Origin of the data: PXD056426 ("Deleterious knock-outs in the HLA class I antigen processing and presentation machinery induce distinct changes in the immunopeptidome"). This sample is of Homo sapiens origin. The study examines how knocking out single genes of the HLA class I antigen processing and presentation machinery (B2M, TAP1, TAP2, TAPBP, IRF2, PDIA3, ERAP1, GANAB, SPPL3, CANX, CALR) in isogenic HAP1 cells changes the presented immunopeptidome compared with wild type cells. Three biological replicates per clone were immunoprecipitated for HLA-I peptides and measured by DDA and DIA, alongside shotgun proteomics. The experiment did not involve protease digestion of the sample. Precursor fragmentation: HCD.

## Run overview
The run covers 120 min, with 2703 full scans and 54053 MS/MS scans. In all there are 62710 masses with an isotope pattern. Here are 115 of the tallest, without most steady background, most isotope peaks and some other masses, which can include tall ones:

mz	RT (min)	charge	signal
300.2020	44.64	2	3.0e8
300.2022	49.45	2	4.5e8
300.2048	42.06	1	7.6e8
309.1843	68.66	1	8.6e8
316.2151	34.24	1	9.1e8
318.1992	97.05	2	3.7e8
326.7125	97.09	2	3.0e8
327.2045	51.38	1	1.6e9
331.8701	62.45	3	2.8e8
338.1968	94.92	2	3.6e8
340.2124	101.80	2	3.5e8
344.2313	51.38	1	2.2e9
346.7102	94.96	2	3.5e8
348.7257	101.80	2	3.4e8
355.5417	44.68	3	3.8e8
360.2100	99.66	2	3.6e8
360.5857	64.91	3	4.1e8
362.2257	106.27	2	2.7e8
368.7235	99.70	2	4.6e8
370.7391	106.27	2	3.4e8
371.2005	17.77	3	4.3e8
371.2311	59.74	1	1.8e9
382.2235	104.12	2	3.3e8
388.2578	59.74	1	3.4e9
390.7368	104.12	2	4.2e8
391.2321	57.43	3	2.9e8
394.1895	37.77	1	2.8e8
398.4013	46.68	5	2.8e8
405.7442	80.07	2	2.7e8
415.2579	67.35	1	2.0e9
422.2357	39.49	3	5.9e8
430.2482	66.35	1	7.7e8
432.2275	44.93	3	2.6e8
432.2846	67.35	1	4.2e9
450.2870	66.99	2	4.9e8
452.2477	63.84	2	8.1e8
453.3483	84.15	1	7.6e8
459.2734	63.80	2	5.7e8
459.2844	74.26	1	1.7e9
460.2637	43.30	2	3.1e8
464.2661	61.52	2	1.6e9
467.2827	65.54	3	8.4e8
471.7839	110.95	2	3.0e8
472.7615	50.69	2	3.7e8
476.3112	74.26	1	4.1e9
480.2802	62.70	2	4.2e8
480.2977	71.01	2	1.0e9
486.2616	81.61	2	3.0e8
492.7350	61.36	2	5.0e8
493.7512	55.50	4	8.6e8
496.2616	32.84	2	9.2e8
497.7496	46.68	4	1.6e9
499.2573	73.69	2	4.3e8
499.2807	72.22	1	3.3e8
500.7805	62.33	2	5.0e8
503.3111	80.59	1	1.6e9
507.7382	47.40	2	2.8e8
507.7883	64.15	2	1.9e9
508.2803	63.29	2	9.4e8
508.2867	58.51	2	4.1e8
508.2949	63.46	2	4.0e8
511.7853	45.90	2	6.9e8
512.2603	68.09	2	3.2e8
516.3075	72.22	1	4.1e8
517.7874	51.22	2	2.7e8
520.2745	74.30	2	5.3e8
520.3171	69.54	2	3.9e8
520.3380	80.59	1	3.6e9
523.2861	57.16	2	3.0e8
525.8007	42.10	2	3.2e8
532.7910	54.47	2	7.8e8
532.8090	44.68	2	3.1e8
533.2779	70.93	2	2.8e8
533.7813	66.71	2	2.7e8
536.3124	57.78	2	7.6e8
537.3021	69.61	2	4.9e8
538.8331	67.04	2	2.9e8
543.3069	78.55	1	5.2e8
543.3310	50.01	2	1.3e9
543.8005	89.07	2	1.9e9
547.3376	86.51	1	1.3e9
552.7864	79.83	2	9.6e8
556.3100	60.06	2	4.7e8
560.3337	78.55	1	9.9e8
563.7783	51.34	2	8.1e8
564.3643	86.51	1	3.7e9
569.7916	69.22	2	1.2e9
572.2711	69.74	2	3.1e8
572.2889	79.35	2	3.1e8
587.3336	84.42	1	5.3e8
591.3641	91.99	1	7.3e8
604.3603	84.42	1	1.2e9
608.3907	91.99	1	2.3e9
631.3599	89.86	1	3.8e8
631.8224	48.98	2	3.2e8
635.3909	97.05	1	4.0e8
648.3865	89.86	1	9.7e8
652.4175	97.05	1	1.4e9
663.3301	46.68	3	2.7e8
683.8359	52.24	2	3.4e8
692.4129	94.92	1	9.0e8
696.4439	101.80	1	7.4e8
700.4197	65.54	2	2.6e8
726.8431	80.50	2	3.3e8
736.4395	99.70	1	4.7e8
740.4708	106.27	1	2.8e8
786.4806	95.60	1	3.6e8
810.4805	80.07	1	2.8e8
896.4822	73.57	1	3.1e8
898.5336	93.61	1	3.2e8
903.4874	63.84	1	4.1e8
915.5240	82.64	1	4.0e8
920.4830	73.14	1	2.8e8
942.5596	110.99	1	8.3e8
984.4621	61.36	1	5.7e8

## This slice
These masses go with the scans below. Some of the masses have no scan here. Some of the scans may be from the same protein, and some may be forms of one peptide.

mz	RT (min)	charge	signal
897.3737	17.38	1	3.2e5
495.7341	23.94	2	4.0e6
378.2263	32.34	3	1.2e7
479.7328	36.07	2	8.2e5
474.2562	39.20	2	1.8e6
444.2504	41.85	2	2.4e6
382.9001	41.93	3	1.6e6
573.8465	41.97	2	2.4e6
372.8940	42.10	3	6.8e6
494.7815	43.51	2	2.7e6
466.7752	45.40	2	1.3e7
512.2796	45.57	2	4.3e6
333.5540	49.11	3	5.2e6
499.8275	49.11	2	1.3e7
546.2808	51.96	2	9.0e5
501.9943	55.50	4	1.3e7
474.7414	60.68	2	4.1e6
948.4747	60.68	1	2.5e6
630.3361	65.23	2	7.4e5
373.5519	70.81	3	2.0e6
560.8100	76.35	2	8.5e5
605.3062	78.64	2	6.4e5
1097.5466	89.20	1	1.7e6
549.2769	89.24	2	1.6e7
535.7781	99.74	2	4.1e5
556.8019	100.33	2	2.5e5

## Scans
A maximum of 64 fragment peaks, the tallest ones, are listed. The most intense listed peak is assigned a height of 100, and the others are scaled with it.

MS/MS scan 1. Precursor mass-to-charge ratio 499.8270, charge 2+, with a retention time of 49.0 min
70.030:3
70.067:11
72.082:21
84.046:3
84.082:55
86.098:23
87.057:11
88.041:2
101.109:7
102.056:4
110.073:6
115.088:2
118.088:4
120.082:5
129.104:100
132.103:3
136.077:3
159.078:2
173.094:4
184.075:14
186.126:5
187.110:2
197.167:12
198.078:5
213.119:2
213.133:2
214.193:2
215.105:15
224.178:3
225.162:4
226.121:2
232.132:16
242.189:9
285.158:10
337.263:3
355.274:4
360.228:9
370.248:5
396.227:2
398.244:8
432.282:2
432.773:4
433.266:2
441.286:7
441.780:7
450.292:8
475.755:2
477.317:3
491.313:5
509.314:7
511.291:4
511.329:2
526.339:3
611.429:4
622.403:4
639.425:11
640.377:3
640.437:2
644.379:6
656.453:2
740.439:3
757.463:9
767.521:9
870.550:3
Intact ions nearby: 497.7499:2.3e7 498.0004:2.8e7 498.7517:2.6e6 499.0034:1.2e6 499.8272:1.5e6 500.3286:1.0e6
Peak labels: {"72.082": "Imm-V", "84.082": "Imm-K-NH3", "86.098": "Imm-L/I", "87.057": "Imm-N", "101.109": "a1", "118.088": "y1", "214.193": "a2", "215.105": "y2-NH3", "224.178": "b2-H2O", "225.162": "b2-NH3", "232.132": "y2", "242.189": "b2", "285.158": "int. LGN", "337.263": "b3-H2O", "355.274": "b3", "360.228": "y3", "398.244": "int. LLGN", "432.282": "b8-H2O++", "432.773": "b8-NH3++", "433.266": "b8-NH3++ isotope", "441.286": "b8++", "441.780": "b8++ isotope", "491.313": "precursor-NH3++", "509.314": "b5-NH3", "526.339": "b5", "611.429": "a6", "622.403": "b6-NH3", "639.425": "b6", "640.437": "b6 isotope", "644.379": "y6", "740.439": "y7-NH3", "757.463": "y7", "767.521": "b7", "870.550": "y8"}
Candidate sequences:
#1 KLLGNIKNV [99%]
Protein: Peptidyl-prolyl cis-trans isomerase FKBP3 (FKBP3, Q00688)

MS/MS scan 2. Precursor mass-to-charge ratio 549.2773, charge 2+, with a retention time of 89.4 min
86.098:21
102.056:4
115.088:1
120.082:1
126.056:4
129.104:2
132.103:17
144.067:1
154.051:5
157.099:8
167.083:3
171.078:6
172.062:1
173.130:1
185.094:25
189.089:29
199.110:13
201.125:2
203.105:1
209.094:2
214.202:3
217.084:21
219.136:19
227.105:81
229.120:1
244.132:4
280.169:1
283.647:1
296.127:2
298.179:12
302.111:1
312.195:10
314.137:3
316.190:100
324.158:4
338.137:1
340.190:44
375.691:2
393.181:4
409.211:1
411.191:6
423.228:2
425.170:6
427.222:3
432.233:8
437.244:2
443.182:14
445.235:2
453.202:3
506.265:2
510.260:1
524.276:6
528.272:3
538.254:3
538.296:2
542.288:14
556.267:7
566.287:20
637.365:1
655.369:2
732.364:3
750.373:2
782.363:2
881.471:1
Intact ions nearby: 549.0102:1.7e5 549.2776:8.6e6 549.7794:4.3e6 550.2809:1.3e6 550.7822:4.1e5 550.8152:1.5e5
Peak labels: {"86.098": "Imm-L/I", "102.056": "Imm-E", "132.103": "y1", "157.099": "int. PS-CO", "167.083": "int. PS-H2O", "185.094": "int. PS", "189.089": "a2", "199.110": "int. EP-CO", "201.125": "y2-H2O", "209.094": "int. EP-H2O", "217.084": "b2", "219.136": "y2", "227.105": "int. EP", "296.127": "b3-H2O", "298.179": "y3-H2O", "314.137": "b3", "316.190": "y3", "324.158": "int. PEP", "340.190": "int. PEI", "411.191": "int. PEPS", "425.170": "b4-H2O", "427.222": "y4-H2O", "437.244": "int. PEIP", "443.182": "b4", "445.235": "y4", "524.276": "y5-H2O", "528.272": "a5", "538.254": "b5-H2O", "542.288": "y5", "556.267": "b5", "566.287": "int. PEIPE", "637.365": "y6-H2O", "655.369": "y6", "782.363": "b7", "881.471": "y8"}
Candidate sequences:
#1 SEPEIPEPSL [99%]
Protein: Tastin (TROAP, Q12815)

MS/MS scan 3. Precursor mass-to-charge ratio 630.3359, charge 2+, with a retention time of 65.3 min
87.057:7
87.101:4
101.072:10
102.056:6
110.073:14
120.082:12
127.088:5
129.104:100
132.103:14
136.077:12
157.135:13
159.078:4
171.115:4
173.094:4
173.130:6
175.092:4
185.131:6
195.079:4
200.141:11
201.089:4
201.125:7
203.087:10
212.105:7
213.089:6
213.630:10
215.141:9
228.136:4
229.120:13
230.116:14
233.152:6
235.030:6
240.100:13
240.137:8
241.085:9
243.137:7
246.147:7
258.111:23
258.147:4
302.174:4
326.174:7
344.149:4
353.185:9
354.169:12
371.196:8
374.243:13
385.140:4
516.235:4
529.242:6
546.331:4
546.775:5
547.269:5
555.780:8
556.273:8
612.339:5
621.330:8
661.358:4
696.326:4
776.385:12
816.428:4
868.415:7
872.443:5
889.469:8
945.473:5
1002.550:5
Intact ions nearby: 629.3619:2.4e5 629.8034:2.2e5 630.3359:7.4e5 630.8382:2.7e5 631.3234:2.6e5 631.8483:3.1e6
Peak labels: {"87.057": "Imm-N", "101.072": "a1", "102.056": "Imm-E", "132.103": "y1", "228.136": "y2-H2O", "229.120": "y2-NH3", "230.116": "a2", "240.100": "b2-H2O", "241.085": "b2-NH3", "246.147": "y2", "258.111": "b2", "344.149": "int. LDD", "353.185": "b3-H2O", "354.169": "b3-NH3", "371.196": "b3", "374.243": "y3", "546.331": "y5", "555.780": "b10-H2O++", "556.273": "b10-NH3++", "621.330": "precursor-H2O++", "661.358": "y6", "696.326": "b6-H2O", "776.385": "y7", "868.415": "b8-H2O", "872.443": "y8-NH3", "889.469": "y8", "1002.550": "y9"}
Candidate sequences:
#1 QEILDDTAKNL [99%]
Protein: Transport and Golgi organization protein 1 homolog (MIA3, Q5JRA6)

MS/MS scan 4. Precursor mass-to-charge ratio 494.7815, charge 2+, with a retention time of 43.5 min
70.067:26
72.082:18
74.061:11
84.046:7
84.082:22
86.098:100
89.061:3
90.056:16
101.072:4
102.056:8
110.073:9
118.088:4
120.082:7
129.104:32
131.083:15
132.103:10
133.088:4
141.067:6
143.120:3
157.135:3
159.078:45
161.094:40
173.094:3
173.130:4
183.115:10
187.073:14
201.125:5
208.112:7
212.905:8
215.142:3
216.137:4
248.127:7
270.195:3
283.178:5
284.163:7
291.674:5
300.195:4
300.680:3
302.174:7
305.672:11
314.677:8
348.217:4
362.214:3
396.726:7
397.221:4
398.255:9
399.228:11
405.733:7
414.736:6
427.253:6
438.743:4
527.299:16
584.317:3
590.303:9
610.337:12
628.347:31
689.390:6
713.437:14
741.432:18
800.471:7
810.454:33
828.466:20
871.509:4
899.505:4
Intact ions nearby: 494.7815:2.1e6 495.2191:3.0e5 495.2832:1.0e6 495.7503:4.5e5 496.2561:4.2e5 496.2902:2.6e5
Peak labels: {"74.061": "Imm-T", "84.046": "Imm-E-H2O", "86.098": "Imm-L/I", "90.056": "y1", "101.072": "Imm-Q", "102.056": "Imm-E", "131.083": "int. SA-CO", "141.067": "int. SA-H2O", "159.078": "int. SA", "161.094": "y2", "173.130": "int. LS-CO", "183.115": "int. LS-H2O", "201.125": "int. LS", "215.142": "int. TL", "248.127": "y3", "270.195": "b2", "284.163": "int. TLS-H2O", "302.174": "int. TLS", "305.672": "b5-H2O++", "314.677": "b5++", "362.214": "b6-H2O++", "398.255": "b3", "405.733": "b7-H2O++", "414.736": "b7++", "527.299": "b4", "610.337": "b5-H2O", "628.347": "b5", "713.437": "a6", "741.432": "b6", "800.471": "a7", "810.454": "b7-H2O", "828.466": "b7", "871.509": "a8", "899.505": "b8"}
Candidate sequences:
#1 RLQETLSAA [99%]
Protein: DNA-dependent protein kinase catalytic subunit (PRKDC, P78527)

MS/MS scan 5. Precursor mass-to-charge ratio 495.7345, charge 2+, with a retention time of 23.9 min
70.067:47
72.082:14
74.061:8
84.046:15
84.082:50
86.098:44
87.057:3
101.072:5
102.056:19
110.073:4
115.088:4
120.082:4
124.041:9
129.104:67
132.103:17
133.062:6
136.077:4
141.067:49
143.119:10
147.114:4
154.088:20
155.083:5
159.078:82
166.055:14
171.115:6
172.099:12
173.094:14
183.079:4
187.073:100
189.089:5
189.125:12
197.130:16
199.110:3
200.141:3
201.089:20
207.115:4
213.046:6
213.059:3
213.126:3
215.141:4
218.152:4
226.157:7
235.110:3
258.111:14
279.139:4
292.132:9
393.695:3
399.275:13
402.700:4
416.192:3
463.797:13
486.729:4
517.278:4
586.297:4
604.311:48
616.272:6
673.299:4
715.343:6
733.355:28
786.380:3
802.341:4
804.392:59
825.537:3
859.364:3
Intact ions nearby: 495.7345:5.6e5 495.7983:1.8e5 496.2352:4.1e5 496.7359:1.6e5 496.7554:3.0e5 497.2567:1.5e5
Peak labels: {"84.046": "Imm-E-H2O", "86.098": "Imm-L/I", "102.056": "Imm-E", "132.103": "y1", "159.078": "a2", "171.115": "y2-H2O", "173.094": "int. EA-CO", "183.079": "int. EA-H2O", "187.073": "b2", "189.125": "y2", "201.089": "int. EA", "258.111": "b3", "393.695": "y8-H2O++", "402.700": "y8++", "416.192": "int. SRGD", "486.729": "precursor-H2O++", "517.278": "y5", "586.297": "y6-H2O", "604.311": "y6", "715.343": "y7-H2O", "733.355": "y7", "786.380": "y8-H2O", "802.341": "b8", "804.392": "y8", "859.364": "b9"}
Candidate sequences:
#1 GEAESRGDGL [99%]
Protein: CD2 antigen cytoplasmic tail-binding protein 2 (CD2BP2, O95400)

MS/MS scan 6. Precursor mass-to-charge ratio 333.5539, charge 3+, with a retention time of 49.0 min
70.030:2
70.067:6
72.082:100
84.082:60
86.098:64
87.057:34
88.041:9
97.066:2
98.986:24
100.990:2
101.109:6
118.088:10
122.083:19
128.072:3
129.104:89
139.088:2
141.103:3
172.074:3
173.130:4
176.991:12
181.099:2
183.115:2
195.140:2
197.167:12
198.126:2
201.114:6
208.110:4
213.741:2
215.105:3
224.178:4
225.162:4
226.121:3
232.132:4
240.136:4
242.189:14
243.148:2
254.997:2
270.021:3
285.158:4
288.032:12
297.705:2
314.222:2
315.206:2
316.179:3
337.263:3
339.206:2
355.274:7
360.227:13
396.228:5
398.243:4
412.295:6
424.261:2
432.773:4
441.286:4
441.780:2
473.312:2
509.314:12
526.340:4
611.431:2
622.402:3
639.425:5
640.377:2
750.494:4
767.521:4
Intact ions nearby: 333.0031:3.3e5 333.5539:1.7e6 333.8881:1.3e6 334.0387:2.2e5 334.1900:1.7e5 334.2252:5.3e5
The same neutral mass as scan 1, in a different charge state and at about the same time. Recurring here: that scan's b3, b5, b6, b7, b8++, y1, y2 and y3.
Peak labels: {"72.082": "Imm-V", "84.082": "Imm-K-NH3", "86.098": "Imm-L/I", "87.057": "Imm-N", "101.109": "a1", "118.088": "y1", "172.074": "int. GN", "215.105": "y2-NH3", "224.178": "b2-H2O", "225.162": "b2-NH3", "232.132": "y2", "242.189": "b2", "243.148": "int. KN", "285.158": "int. LGN", "337.263": "b3-H2O", "355.274": "b3", "360.227": "y3", "398.243": "int. LLGN", "412.295": "b4", "432.773": "b8-NH3++", "441.286": "b8++", "441.780": "b8++ isotope", "473.312": "y4", "509.314": "b5-NH3", "526.340": "b5", "611.431": "a6", "622.402": "b6-NH3", "639.425": "b6", "750.494": "b7-NH3", "767.521": "b7"}
Candidate sequences:
#1 KLLGNIKNV [99%]
Protein: Peptidyl-prolyl cis-trans isomerase FKBP3 (FKBP3, Q00688)

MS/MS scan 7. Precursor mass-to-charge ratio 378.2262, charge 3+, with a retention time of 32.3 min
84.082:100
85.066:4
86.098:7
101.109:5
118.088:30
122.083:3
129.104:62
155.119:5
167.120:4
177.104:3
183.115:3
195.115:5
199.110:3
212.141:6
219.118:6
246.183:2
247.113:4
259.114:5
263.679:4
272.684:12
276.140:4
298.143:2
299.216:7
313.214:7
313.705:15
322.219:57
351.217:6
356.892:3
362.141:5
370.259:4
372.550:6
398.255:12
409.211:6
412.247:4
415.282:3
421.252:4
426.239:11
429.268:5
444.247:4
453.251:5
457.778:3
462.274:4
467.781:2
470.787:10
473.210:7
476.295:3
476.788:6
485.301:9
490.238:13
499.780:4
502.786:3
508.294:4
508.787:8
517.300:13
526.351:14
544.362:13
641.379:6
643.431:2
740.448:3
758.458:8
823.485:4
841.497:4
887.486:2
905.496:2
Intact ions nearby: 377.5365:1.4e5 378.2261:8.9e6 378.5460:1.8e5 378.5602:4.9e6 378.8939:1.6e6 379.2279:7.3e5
Peak labels: {"84.082": "Imm-K-NH3", "86.098": "Imm-L/I", "101.109": "a1", "118.088": "y1", "212.141": "b2-CH4SO", "246.183": "y2", "259.114": "b2-NH3", "276.140": "b2", "313.705": "y6-NH3++", "322.219": "y6++", "356.892": "precursor-CH4SO+++", "362.141": "int. M[Oxidation]VD", "372.550": "precursor-NH3+++", "398.255": "int. LRGA", "426.239": "b4-CH4SO", "429.268": "y8++", "444.247": "b8++", "470.787": "y9-CH4SO++", "473.210": "b4-NH3", "490.238": "b4", "499.780": "b9-NH3++", "502.786": "y9++", "508.294": "b9++", "643.431": "y6", "740.448": "y7-H2O", "758.458": "y7", "823.485": "b8-CH4SO", "887.486": "b8"}
Candidate sequences:
#1 KM[Oxidation]VDLRGAKV [99%]
Protein: Dachshund homolog 1 (DACH1, Q9UI36)

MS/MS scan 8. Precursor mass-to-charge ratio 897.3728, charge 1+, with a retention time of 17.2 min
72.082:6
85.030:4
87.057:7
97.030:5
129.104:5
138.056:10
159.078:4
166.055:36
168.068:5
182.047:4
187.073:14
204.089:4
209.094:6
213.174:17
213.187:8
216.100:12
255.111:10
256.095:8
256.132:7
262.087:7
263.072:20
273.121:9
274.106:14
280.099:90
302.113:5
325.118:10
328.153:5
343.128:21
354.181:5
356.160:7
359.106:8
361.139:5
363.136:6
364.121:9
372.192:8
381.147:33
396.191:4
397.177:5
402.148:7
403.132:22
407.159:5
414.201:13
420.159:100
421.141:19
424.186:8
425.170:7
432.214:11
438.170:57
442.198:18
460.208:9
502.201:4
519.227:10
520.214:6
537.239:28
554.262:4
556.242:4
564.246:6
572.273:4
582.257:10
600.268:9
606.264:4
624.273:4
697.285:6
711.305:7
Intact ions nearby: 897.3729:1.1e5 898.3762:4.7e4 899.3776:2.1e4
Peak labels: {"72.082": "Imm-V", "87.057": "Imm-N", "159.078": "a2", "166.055": "y1", "187.073": "b2", "216.100": "y2-CH4SO", "255.111": "int. GTN-H2O", "262.087": "y2-H2O", "273.121": "int. GTN", "274.106": "b3", "280.099": "y2", "343.128": "b4-H2O", "361.139": "b4", "363.136": "y3-H2O", "372.192": "int. VGTN", "381.147": "y3", "420.159": "y4-H2O", "421.141": "y4-NH3", "432.214": "a5", "438.170": "y4", "442.198": "b5-H2O", "460.208": "b5", "519.227": "y5-H2O", "520.214": "y5-NH3", "537.239": "y5", "600.268": "b7-H2O", "606.264": "y6-H2O", "624.273": "y6", "711.305": "y7"}
Candidate sequences:
#1 GESSVGTNM[Oxidation] [99%]
Protein: RRP15-like protein (RRP15, Q9Y3B9)

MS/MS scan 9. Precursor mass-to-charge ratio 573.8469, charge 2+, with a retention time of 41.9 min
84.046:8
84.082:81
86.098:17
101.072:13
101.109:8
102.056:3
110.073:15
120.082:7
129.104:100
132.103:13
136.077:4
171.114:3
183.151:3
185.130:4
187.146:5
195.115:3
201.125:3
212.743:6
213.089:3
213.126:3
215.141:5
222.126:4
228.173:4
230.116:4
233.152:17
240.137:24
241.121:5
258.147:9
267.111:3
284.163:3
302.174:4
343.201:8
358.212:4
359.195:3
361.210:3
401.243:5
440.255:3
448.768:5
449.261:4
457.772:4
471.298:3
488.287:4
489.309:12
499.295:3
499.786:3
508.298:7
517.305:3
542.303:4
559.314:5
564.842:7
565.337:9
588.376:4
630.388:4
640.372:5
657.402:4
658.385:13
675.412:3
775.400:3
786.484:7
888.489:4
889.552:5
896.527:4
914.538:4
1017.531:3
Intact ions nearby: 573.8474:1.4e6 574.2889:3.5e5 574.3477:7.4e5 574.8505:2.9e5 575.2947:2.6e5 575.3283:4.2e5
Peak labels: {"84.046": "Imm-E-H2O", "84.082": "Imm-K-NH3", "86.098": "Imm-L/I", "101.072": "Imm-Q", "101.109": "a1", "102.056": "Imm-E", "132.103": "y1", "201.125": "int. SL", "215.141": "y2-H2O", "228.173": "int. VK", "230.116": "int. QT", "233.152": "y2", "240.137": "b2-H2O", "241.121": "b2-NH3", "258.147": "b2", "284.163": "int. TSL-H2O", "302.174": "int. TSL", "343.201": "y3-H2O", "358.212": "int. KQT", "359.195": "b3", "361.210": "y3", "401.243": "int. TSLV", "448.768": "b8-H2O++", "449.261": "b8-NH3++", "457.772": "b8++", "471.298": "y4-H2O", "489.309": "y4", "499.295": "b9-H2O++", "499.786": "b9-NH3++", "508.298": "b9++", "559.314": "b5", "564.842": "precursor-H2O++", "565.337": "precursor-NH3++", "588.376": "y5", "630.388": "a6", "640.372": "b6-H2O", "658.385": "b6", "786.484": "b7", "889.552": "y8", "896.527": "b8-H2O", "914.538": "b8"}
Candidate sequences:
#1 KETSLVKQTL [99%]
Protein: Centrosomal protein of 170 kDa (CEP170, Q5SW79)

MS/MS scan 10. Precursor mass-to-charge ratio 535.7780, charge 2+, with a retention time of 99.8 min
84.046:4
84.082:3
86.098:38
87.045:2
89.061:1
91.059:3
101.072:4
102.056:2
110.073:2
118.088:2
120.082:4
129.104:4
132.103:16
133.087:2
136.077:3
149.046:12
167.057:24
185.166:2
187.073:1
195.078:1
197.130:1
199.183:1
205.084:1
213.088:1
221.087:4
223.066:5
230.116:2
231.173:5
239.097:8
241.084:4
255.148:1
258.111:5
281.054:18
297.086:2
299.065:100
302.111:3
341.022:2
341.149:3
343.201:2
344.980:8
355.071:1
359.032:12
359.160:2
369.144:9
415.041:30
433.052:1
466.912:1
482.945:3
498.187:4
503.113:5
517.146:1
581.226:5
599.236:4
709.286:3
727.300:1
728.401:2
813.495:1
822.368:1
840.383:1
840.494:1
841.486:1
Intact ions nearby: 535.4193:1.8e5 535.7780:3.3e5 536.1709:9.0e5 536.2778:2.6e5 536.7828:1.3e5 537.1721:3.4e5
Peak labels: {"84.046": "a1", "86.098": "Imm-L/I", "101.072": "Imm-Q", "102.056": "Imm-E", "132.103": "y1", "213.088": "a2", "231.173": "y2", "241.084": "b2", "341.149": "a3", "343.201": "int. TQI", "359.160": "int. QET", "369.144": "b3", "498.187": "b4", "581.226": "b5-H2O", "599.236": "b5", "709.286": "b6-H2O", "727.300": "b6", "822.368": "b7-H2O", "840.383": "b7"}
Candidate sequences:
#1 [Gln->pyro-Glu]-QEQETQIVL [99%]
Protein: Bifunctional 3'-5' exonuclease/ATP-dependent helicase WRN (WRN, Q14191)

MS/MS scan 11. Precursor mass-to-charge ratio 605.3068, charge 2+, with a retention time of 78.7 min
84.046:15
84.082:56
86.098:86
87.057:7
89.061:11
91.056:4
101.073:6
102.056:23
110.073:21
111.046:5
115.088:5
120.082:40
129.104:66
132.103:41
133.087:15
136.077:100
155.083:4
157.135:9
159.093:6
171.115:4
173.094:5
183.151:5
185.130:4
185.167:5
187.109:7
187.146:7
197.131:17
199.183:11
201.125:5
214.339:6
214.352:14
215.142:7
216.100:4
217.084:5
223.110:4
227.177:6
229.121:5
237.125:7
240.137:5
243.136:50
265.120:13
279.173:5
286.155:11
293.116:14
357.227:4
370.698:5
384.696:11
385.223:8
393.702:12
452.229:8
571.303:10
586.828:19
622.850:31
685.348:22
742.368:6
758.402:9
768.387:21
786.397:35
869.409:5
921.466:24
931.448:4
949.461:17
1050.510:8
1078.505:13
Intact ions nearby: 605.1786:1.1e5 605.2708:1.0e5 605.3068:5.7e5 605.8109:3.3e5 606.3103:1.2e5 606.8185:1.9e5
Peak labels: {"84.046": "Imm-E-H2O", "86.098": "Imm-L/I", "87.057": "Imm-N", "102.056": "Imm-E", "132.103": "y1", "136.077": "Imm-Y", "159.093": "Imm-W", "201.125": "int. EV-CO", "216.100": "int. NT", "229.121": "int. EV", "237.125": "int. TY-CO", "243.136": "y2-H2O", "265.120": "int. TY", "286.155": "b2", "293.116": "int. YE", "357.227": "a3", "384.696": "b6-H2O++", "385.223": "b3", "393.702": "b6++", "571.303": "b4", "685.348": "b5", "758.402": "a6", "768.387": "b6-H2O", "786.397": "b6", "921.466": "a7", "931.448": "b7-H2O", "949.461": "b7", "1050.510": "a8", "1078.505": "b8"}
Candidate sequences:
#1 REVWNTYEL [99%]
Protein: Cytoplasmic dynein 1 heavy chain 1 (DYNC1H1, Q14204)

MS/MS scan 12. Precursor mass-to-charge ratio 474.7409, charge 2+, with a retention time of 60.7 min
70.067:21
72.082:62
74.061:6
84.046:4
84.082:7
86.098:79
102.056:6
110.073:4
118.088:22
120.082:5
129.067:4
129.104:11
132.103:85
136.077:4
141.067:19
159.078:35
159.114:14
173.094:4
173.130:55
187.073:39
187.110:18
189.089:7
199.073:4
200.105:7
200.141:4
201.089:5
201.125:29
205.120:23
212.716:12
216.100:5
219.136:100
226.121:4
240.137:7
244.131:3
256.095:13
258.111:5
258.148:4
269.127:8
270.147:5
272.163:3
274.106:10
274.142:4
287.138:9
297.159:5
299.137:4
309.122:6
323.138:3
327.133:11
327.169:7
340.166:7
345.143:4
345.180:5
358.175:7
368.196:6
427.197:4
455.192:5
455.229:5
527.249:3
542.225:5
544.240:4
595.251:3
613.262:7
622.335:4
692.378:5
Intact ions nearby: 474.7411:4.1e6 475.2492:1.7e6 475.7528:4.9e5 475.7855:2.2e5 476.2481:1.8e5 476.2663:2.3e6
Peak labels: {"72.082": "Imm-V", "84.046": "Imm-E-H2O", "86.098": "Imm-L/I", "102.056": "Imm-E", "129.067": "int. AG", "132.103": "y1", "159.078": "a2", "159.114": "int. SV-CO", "187.073": "b2", "187.110": "int. SV", "200.105": "int. AGA", "201.125": "y2-H2O", "216.100": "int. SAG", "219.136": "y2", "240.137": "int. ASV-H2O", "256.095": "b3-H2O", "258.148": "int. ASV", "274.106": "b3", "274.142": "int. SVS", "287.138": "int. SAGA", "327.133": "b4-H2O", "345.143": "b4", "345.180": "int. ASVS", "455.192": "b6-H2O", "544.240": "b7", "613.262": "b8-H2O"}
Candidate sequences:
#1 GESAGAASVSL [99%]
Protein: Cholinesterase (BCHE, P06276)

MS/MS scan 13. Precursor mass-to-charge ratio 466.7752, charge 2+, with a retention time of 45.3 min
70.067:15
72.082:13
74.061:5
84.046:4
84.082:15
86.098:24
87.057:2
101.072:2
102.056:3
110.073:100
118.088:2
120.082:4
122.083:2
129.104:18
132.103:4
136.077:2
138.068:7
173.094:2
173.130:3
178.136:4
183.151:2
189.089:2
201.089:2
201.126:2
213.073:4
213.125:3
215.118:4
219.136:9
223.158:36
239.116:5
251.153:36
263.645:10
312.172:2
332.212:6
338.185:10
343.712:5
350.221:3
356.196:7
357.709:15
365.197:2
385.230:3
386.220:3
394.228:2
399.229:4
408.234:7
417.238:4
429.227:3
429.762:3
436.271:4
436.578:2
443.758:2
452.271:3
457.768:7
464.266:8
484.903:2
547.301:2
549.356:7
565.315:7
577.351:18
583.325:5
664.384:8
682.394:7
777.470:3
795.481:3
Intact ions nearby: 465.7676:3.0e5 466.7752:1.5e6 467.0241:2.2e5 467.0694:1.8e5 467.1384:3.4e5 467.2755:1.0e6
Peak labels: {"72.082": "Imm-V", "74.061": "Imm-T", "86.098": "Imm-L/I", "110.073": "Imm-H", "118.088": "y1", "201.126": "y2-H2O", "219.136": "y2", "223.158": "a2", "239.116": "int. HT", "251.153": "b2", "332.212": "b3-H2O", "338.185": "y3-H2O", "350.221": "b3", "356.196": "y3", "357.709": "b7++", "365.197": "int. GGLH", "399.229": "b8-H2O++", "408.234": "b8++", "436.271": "a5", "457.768": "precursor-H2O++", "464.266": "b5", "549.356": "a6", "565.315": "y6-H2O", "577.351": "b6", "583.325": "y6", "664.384": "y7-H2O", "682.394": "y7", "777.470": "y8-H2O", "795.481": "y8"}
Candidate sequences:
#1 HLVGGLHTV [99%]
Protein: Dachshund homolog 1 (DACH1, Q9UI36) (or a close relative)

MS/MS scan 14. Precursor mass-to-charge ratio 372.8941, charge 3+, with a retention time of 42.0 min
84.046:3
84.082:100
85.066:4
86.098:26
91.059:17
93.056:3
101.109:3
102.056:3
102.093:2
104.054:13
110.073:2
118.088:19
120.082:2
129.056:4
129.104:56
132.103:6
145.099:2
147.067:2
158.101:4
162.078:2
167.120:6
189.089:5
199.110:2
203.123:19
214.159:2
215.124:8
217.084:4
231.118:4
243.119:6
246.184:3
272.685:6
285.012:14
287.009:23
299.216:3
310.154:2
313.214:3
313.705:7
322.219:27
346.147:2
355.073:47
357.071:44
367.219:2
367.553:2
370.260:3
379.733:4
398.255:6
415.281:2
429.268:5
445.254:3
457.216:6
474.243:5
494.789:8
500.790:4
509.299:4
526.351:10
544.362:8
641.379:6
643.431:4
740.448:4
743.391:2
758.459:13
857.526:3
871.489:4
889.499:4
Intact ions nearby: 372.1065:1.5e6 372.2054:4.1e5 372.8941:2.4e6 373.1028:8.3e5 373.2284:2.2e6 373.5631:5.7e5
Relative to scan 7, this peptide measures about 16.00 Da lighter. The peaks in common include scan 7's y1, y2, y6, y6++, y7 and y8++. Shifted by that mass, divided by the ion's charge: scan 7's b4 to 474.243, b8 to 871.489, y9++ to 494.789.
Peak labels: {"84.082": "Imm-K-NH3", "86.098": "Imm-L/I", "101.109": "a1", "104.054": "Imm-M", "118.088": "y1", "243.119": "b2-NH3", "246.184": "y2", "299.216": "y3-H2O", "313.705": "y6-NH3++", "322.219": "y6++", "346.147": "int. MVD", "367.219": "precursor-NH3+++", "367.553": "precursor-NH3+++ isotope", "379.733": "y7++", "398.255": "int. LRGA", "429.268": "y8++", "457.216": "b4-NH3", "474.243": "b4", "494.789": "y9++", "643.431": "y6", "740.448": "y7-H2O", "758.459": "y7", "857.526": "y8", "871.489": "b8"}
Candidate sequences:
#1 KMVDLRGAKV [99%]
Protein: Dachshund homolog 1 (DACH1, Q9UI36)

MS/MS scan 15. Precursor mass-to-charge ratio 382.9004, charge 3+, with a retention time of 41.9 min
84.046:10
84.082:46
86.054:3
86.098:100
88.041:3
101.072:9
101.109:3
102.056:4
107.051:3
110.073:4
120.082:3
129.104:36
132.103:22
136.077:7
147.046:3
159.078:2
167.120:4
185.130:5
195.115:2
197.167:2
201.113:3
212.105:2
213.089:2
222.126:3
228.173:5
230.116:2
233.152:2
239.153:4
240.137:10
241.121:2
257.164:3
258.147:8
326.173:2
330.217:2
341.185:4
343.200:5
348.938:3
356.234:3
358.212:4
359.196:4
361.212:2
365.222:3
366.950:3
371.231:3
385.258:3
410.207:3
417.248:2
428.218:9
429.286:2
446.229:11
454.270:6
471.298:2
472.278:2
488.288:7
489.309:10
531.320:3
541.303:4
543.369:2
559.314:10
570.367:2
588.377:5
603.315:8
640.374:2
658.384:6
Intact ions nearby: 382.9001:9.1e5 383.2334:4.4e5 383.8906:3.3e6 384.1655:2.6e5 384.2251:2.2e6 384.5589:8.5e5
The same neutral mass as scan 9, in a different charge state and at about the same time. Recurring here: that scan's b3, b5, b6, y1, y2, y3, y4 and y5.
Peak labels: {"84.046": "Imm-E-H2O", "84.082": "Imm-K-NH3", "86.098": "Imm-L/I", "101.072": "Imm-Q", "101.109": "a1", "102.056": "Imm-E", "132.103": "y1", "212.105": "int. QT-H2O", "228.173": "int. VK", "230.116": "int. QT", "233.152": "y2", "240.137": "b2-H2O", "241.121": "b2-NH3", "257.164": "int. KQ", "258.147": "b2", "341.185": "b3-H2O", "343.200": "y3-H2O", "356.234": "int. VKQ", "358.212": "int. KQT", "359.196": "b3", "361.212": "y3", "428.218": "b4-H2O", "446.229": "b4", "471.298": "y4-H2O", "472.278": "y4-NH3", "489.309": "y4", "531.320": "a5", "541.303": "b5-H2O", "559.314": "b5", "570.367": "y5-H2O", "588.377": "y5", "640.374": "b6-H2O", "658.384": "b6"}
Candidate sequences:
#1 KETSLVKQTL [99%]
Protein: Centrosomal protein of 170 kDa (CEP170, Q5SW79)

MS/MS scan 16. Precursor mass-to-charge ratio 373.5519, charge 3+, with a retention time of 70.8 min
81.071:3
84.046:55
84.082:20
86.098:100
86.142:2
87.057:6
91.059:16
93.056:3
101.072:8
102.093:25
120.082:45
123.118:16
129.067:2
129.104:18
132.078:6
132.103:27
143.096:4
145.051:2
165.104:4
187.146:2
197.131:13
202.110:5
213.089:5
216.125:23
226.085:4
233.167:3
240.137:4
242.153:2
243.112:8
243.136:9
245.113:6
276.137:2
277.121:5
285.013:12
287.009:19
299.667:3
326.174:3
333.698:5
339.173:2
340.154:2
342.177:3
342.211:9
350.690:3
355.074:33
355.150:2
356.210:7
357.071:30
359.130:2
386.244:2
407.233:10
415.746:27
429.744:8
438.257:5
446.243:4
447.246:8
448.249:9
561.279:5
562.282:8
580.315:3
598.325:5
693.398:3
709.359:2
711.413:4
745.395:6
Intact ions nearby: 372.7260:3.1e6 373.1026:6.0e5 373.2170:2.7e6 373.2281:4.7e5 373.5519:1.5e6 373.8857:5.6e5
Peak labels: {"86.098": "Imm-L/I", "120.082": "Imm-F", "132.103": "y1", "233.167": "a2", "580.315": "y5-H2O", "598.325": "y5", "693.398": "b6", "745.395": "y6"}
Candidate sequences:
#1 FLIFTAFFI [98%]
Protein: Zinc transporter 7 (SLC30A7, Q8NEW0)

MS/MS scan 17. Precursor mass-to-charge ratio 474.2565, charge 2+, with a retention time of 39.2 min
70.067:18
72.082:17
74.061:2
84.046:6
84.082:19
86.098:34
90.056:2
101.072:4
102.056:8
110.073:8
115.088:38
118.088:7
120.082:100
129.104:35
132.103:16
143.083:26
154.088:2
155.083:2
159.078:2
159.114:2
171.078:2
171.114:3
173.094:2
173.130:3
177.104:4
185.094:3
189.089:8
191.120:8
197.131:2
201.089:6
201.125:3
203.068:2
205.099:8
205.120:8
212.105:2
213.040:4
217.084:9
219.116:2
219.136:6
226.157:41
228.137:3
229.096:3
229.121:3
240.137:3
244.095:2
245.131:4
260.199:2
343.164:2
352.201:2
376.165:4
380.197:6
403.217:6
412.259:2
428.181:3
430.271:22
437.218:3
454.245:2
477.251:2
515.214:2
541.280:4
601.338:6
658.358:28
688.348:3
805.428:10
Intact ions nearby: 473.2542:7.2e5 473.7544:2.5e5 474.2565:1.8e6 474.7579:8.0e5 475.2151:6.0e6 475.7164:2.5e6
Peak labels: {"70.067": "Imm-P", "72.082": "Imm-V", "84.082": "Imm-K-NH3", "115.088": "a2", "118.088": "y1", "120.082": "Imm-F", "143.083": "b2", "177.104": "int. FG-CO", "191.120": "int. AF-CO", "205.099": "int. FG", "205.120": "y2", "212.105": "int. NP", "219.116": "int. AF", "226.157": "int. PK", "229.096": "int. GGN", "376.165": "int. FGGN", "403.217": "y8++", "412.259": "y4-H2O", "430.271": "y4", "601.338": "y6", "658.358": "y7", "805.428": "y8"}
Candidate sequences:
#1 AAFGGNPKSV [99%]
Protein: Cholinesterase (BCHE, P06276)

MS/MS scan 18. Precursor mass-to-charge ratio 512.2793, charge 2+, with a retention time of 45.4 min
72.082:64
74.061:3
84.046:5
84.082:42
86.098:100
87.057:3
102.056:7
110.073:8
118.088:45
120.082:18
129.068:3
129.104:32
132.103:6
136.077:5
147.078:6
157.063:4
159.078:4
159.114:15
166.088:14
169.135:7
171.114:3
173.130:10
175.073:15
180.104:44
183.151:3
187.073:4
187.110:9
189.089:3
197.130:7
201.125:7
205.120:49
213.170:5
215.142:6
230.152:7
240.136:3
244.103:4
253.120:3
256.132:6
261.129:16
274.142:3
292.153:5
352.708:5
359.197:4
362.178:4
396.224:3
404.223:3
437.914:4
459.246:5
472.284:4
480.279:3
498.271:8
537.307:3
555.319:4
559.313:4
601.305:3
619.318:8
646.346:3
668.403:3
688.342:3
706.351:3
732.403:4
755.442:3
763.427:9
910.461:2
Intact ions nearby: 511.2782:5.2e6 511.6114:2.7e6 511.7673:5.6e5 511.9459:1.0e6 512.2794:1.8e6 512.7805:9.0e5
Peak labels: {"72.082": "Imm-V", "74.061": "Imm-T", "84.046": "Imm-E-H2O", "84.082": "Imm-K-NH3", "86.098": "Imm-L/I", "102.056": "Imm-E", "118.088": "y1", "147.078": "int. SS-CO", "157.063": "int. SS-H2O", "173.130": "int. IS-CO", "175.073": "int. SS", "187.110": "y2-H2O", "197.130": "b2-CH4SO", "201.125": "int. IS", "205.120": "y2", "230.152": "int. TK", "261.129": "b2", "274.142": "y3-H2O", "292.153": "y3", "359.197": "int. TKE", "362.178": "b3", "472.284": "int. TKEI", "480.279": "precursor-CH4SO++", "555.319": "b5-CH4SO", "601.305": "b5-H2O", "619.318": "b5", "668.403": "b6-CH4SO", "732.403": "b6", "755.442": "b7-CH4SO", "763.427": "y7", "910.461": "y8"}
Candidate sequences:
#1 LM[Oxidation]TKEISSV [99%]
Protein: DNA-dependent protein kinase catalytic subunit (PRKDC, P78527)

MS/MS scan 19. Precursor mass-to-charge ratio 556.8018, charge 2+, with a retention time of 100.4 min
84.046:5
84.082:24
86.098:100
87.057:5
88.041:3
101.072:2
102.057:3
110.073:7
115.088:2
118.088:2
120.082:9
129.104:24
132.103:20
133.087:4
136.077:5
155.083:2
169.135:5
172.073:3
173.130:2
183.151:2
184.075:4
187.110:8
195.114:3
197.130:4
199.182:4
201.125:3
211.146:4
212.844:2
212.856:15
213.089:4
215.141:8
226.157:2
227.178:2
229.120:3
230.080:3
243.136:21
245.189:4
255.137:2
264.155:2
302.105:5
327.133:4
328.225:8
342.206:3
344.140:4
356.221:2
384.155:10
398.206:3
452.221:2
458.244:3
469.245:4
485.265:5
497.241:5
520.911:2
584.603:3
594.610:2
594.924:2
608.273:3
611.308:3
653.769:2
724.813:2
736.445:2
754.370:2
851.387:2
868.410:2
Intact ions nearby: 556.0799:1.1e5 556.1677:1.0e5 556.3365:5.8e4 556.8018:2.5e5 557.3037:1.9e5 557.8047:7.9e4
Peak labels: {"84.046": "Imm-E-H2O", "86.098": "Imm-L/I", "87.057": "Imm-N", "88.041": "Imm-D", "102.057": "Imm-E", "132.103": "y1", "172.073": "int. GN", "213.089": "int. PD", "215.141": "a2", "227.178": "y2-H2O", "243.136": "b2", "245.189": "y2", "328.225": "a3", "342.206": "y3-NH3", "356.221": "b3", "384.155": "int. PDGN", "485.265": "b4", "497.241": "int. PDGNI", "611.308": "y6-NH3", "754.370": "b7", "851.387": "b8-NH3", "868.410": "b8"}
Candidate sequences:
#1 LEIEPDGNIL [99%]
Protein: Ninein (NIN, Q8N4C6)

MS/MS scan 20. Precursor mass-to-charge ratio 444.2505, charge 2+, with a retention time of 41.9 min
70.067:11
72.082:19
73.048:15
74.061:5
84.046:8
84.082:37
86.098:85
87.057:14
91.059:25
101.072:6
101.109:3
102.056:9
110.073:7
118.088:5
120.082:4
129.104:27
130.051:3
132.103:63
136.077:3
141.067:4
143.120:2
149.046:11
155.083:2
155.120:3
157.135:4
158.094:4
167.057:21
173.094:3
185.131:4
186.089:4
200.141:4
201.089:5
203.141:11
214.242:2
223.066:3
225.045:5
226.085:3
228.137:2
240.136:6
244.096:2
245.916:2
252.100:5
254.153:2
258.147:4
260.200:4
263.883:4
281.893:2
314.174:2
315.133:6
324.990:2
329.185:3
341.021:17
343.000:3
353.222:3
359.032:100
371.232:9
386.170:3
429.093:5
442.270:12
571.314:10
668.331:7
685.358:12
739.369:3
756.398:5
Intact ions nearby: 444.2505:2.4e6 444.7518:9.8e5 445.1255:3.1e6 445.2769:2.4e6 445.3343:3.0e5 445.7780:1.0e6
Peak labels: {"84.046": "Imm-E-H2O", "84.082": "Imm-K-NH3", "86.098": "Imm-L/I", "87.057": "Imm-N", "101.109": "a1", "102.056": "Imm-E", "132.103": "y1", "185.131": "y2-H2O", "203.141": "y2", "240.136": "b2-H2O", "258.147": "b2", "314.174": "int. EIA", "315.133": "int. AEN", "353.222": "b3-H2O", "371.232": "b3", "386.170": "int. AENA", "442.270": "b4", "571.314": "b5", "668.331": "b6-NH3", "685.358": "b6", "739.369": "b7-NH3", "756.398": "b7"}
Candidate sequences:
#1 KEIAENAL [90%]
#2 KEIAQDAL [5%]
Different peptides fit this precursor.
Protein: Heterogeneous nuclear ribonucleoprotein H3 (HNRNPH3, P31942)

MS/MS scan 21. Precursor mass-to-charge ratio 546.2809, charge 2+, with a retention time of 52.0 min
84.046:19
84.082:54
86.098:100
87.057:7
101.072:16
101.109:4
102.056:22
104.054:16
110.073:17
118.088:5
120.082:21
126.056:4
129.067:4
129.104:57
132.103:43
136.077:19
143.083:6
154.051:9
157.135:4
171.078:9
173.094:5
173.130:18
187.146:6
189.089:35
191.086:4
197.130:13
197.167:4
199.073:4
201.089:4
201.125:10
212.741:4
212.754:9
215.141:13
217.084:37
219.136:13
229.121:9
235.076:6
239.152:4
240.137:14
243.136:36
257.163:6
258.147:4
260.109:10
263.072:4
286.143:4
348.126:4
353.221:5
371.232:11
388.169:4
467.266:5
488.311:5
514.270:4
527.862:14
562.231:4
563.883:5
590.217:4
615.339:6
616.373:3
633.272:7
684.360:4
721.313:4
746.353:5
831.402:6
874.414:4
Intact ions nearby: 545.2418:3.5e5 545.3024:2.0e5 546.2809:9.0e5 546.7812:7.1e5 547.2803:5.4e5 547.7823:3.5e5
Peak labels: {"84.046": "Imm-E-H2O", "84.082": "Imm-K-NH3", "86.098": "Imm-L/I", "101.072": "Imm-Q", "101.109": "Imm-K", "102.056": "Imm-E", "104.054": "Imm-M", "132.103": "y1", "189.089": "a2", "199.073": "b2-H2O", "217.084": "b2", "243.136": "y2-H2O", "348.126": "b3", "388.169": "int. MQQ", "488.311": "y4", "616.373": "y5"}
Candidate sequences:
#1 SEMQQKVEL [99%]
Protein: Ninein (NIN, Q8N4C6)
Probably mixed in: REM[Oxidation]EALQSL [z=2] - y2 219.136, b4 562.231, b5 633.272, b6 746.353, b7 874.414

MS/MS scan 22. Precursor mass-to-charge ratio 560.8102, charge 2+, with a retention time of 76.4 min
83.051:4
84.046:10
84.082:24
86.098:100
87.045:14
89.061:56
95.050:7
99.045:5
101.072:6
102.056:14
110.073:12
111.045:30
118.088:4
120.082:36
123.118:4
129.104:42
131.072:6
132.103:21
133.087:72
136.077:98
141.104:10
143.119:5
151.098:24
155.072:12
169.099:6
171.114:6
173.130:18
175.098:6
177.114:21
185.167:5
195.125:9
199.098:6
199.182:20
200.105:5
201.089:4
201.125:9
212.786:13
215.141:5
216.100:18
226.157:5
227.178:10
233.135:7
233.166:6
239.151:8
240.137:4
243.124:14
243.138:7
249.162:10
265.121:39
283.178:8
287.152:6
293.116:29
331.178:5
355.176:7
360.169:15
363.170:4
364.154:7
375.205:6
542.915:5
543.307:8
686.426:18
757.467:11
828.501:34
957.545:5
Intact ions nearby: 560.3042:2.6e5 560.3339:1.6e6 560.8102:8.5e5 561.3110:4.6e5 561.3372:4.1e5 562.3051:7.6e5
Peak labels: {"84.046": "Imm-E-H2O", "86.098": "Imm-L/I", "102.056": "Imm-E", "132.103": "y1", "136.077": "Imm-Y", "265.121": "a2", "293.116": "b2", "364.154": "b3", "686.426": "y6", "757.467": "y7", "828.501": "y8", "957.545": "y9"}
Candidate sequences:
#1 YEAAVALRDI [60%]
#2 YEAAGEIVRL [25%]
#3 another sequence or form [15%]
Different peptides fit this precursor.

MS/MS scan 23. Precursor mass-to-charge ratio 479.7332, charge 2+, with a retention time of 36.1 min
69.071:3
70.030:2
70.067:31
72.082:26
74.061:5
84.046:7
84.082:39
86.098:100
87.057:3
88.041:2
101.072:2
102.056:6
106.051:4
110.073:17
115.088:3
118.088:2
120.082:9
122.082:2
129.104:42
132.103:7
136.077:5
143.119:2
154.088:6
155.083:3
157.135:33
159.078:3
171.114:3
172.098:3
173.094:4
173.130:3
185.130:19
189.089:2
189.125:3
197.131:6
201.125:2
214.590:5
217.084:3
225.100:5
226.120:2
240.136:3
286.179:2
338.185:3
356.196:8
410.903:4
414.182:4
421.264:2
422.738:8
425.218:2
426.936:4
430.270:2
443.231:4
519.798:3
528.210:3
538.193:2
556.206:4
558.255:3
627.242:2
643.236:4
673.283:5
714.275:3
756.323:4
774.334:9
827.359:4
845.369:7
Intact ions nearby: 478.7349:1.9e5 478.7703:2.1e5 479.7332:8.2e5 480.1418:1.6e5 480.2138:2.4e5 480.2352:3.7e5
Peak labels: {"74.061": "Imm-T", "86.098": "Imm-L/I", "88.041": "Imm-D", "110.073": "Imm-H", "132.103": "y1", "155.083": "int. AT-H2O", "157.135": "a2", "173.094": "int. AT", "185.130": "b2", "189.089": "int. TD-CO", "201.125": "y2-H2O", "217.084": "int. TD", "225.100": "int. SH", "286.179": "b3", "338.185": "y3-H2O", "356.196": "y3", "414.182": "b8++", "425.218": "y4-H2O", "443.231": "y4", "558.255": "y5", "673.283": "y6", "756.323": "y7-H2O", "774.334": "y7", "827.359": "b8", "845.369": "y8"}
Candidate sequences:
#1 IATDDSHSL [99%]
Protein: Antizyme inhibitor 2 (AZIN2, Q96A70)

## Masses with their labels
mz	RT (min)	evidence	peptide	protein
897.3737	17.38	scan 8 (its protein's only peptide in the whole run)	GESSVGTNM[Oxidation]	RRP15 (rests on one peptide)
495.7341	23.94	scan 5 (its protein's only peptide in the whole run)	GEAESRGDGL	CD2BP2 (rests on one peptide)
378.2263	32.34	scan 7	KM[Oxidation]VDLRGAKV	DACH1
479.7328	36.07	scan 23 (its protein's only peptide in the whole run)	IATDDSHSL	AZIN2 (rests on one peptide)
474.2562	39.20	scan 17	AAFGGNPKSV	BCHE
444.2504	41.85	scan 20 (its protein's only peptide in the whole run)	KEIAENAL	HNRNPH3 (rests on one peptide)
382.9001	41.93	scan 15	KETSLVKQTL	CEP170
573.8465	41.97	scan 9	KETSLVKQTL	CEP170
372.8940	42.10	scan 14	KMVDLRGAKV	DACH1
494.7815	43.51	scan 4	RLQETLSAA	PRKDC
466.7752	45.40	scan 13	HLVGGLHTV	DACH1 (or a close relative)
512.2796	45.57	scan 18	LM[Oxidation]TKEISSV	PRKDC
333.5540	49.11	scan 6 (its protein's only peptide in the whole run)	KLLGNIKNV	FKBP3 (rests on one peptide)
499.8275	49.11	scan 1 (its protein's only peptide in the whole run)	KLLGNIKNV	FKBP3 (rests on one peptide)
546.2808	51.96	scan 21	SEMQQKVEL	NIN
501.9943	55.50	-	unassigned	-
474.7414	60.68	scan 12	GESAGAASVSL	BCHE
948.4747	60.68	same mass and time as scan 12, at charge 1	GESAGAASVSL	BCHE
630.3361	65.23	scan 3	QEILDDTAKNL	MIA3
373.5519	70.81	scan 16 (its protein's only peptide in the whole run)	FLIFTAFFI	SLC30A7 (rests on one peptide)
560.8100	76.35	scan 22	YEAAVALRDI (uncertain)	-
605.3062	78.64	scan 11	REVWNTYEL	DYNC1H1
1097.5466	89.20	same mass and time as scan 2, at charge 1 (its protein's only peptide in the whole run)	SEPEIPEPSL	TROAP (rests on one peptide)
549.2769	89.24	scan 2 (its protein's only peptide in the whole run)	SEPEIPEPSL	TROAP (rests on one peptide)
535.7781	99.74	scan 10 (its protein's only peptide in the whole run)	[Gln->pyro-Glu]-QEQETQIVL	WRN (rests on one peptide)
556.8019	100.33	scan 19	LEIEPDGNIL	NIN

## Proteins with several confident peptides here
- Scans 4 and 18: 2 peptides of DNA-dependent protein kinase catalytic subunit (PRKDC, P78527). These scans cover residues 14-22 and 3482-3490 of its 4128 residues.
- Scans 7, 13 and 14: 2 peptides of Dachshund homolog 1 (DACH1, Q9UI36). These scans cover residues 189-198 and 221-229 of its 758 residues. 1 of the peptides could also come from a close relative.
- Scans 12 and 17: 2 peptides of Cholinesterase (BCHE, P06276). These scans cover residues 211-220 and 224-234 of its 602 residues.
- Scans 19 and 21: 2 peptides of Ninein (NIN, Q8N4C6). These scans cover residues 1355-1364 and 1503-1511 of its 2090 residues.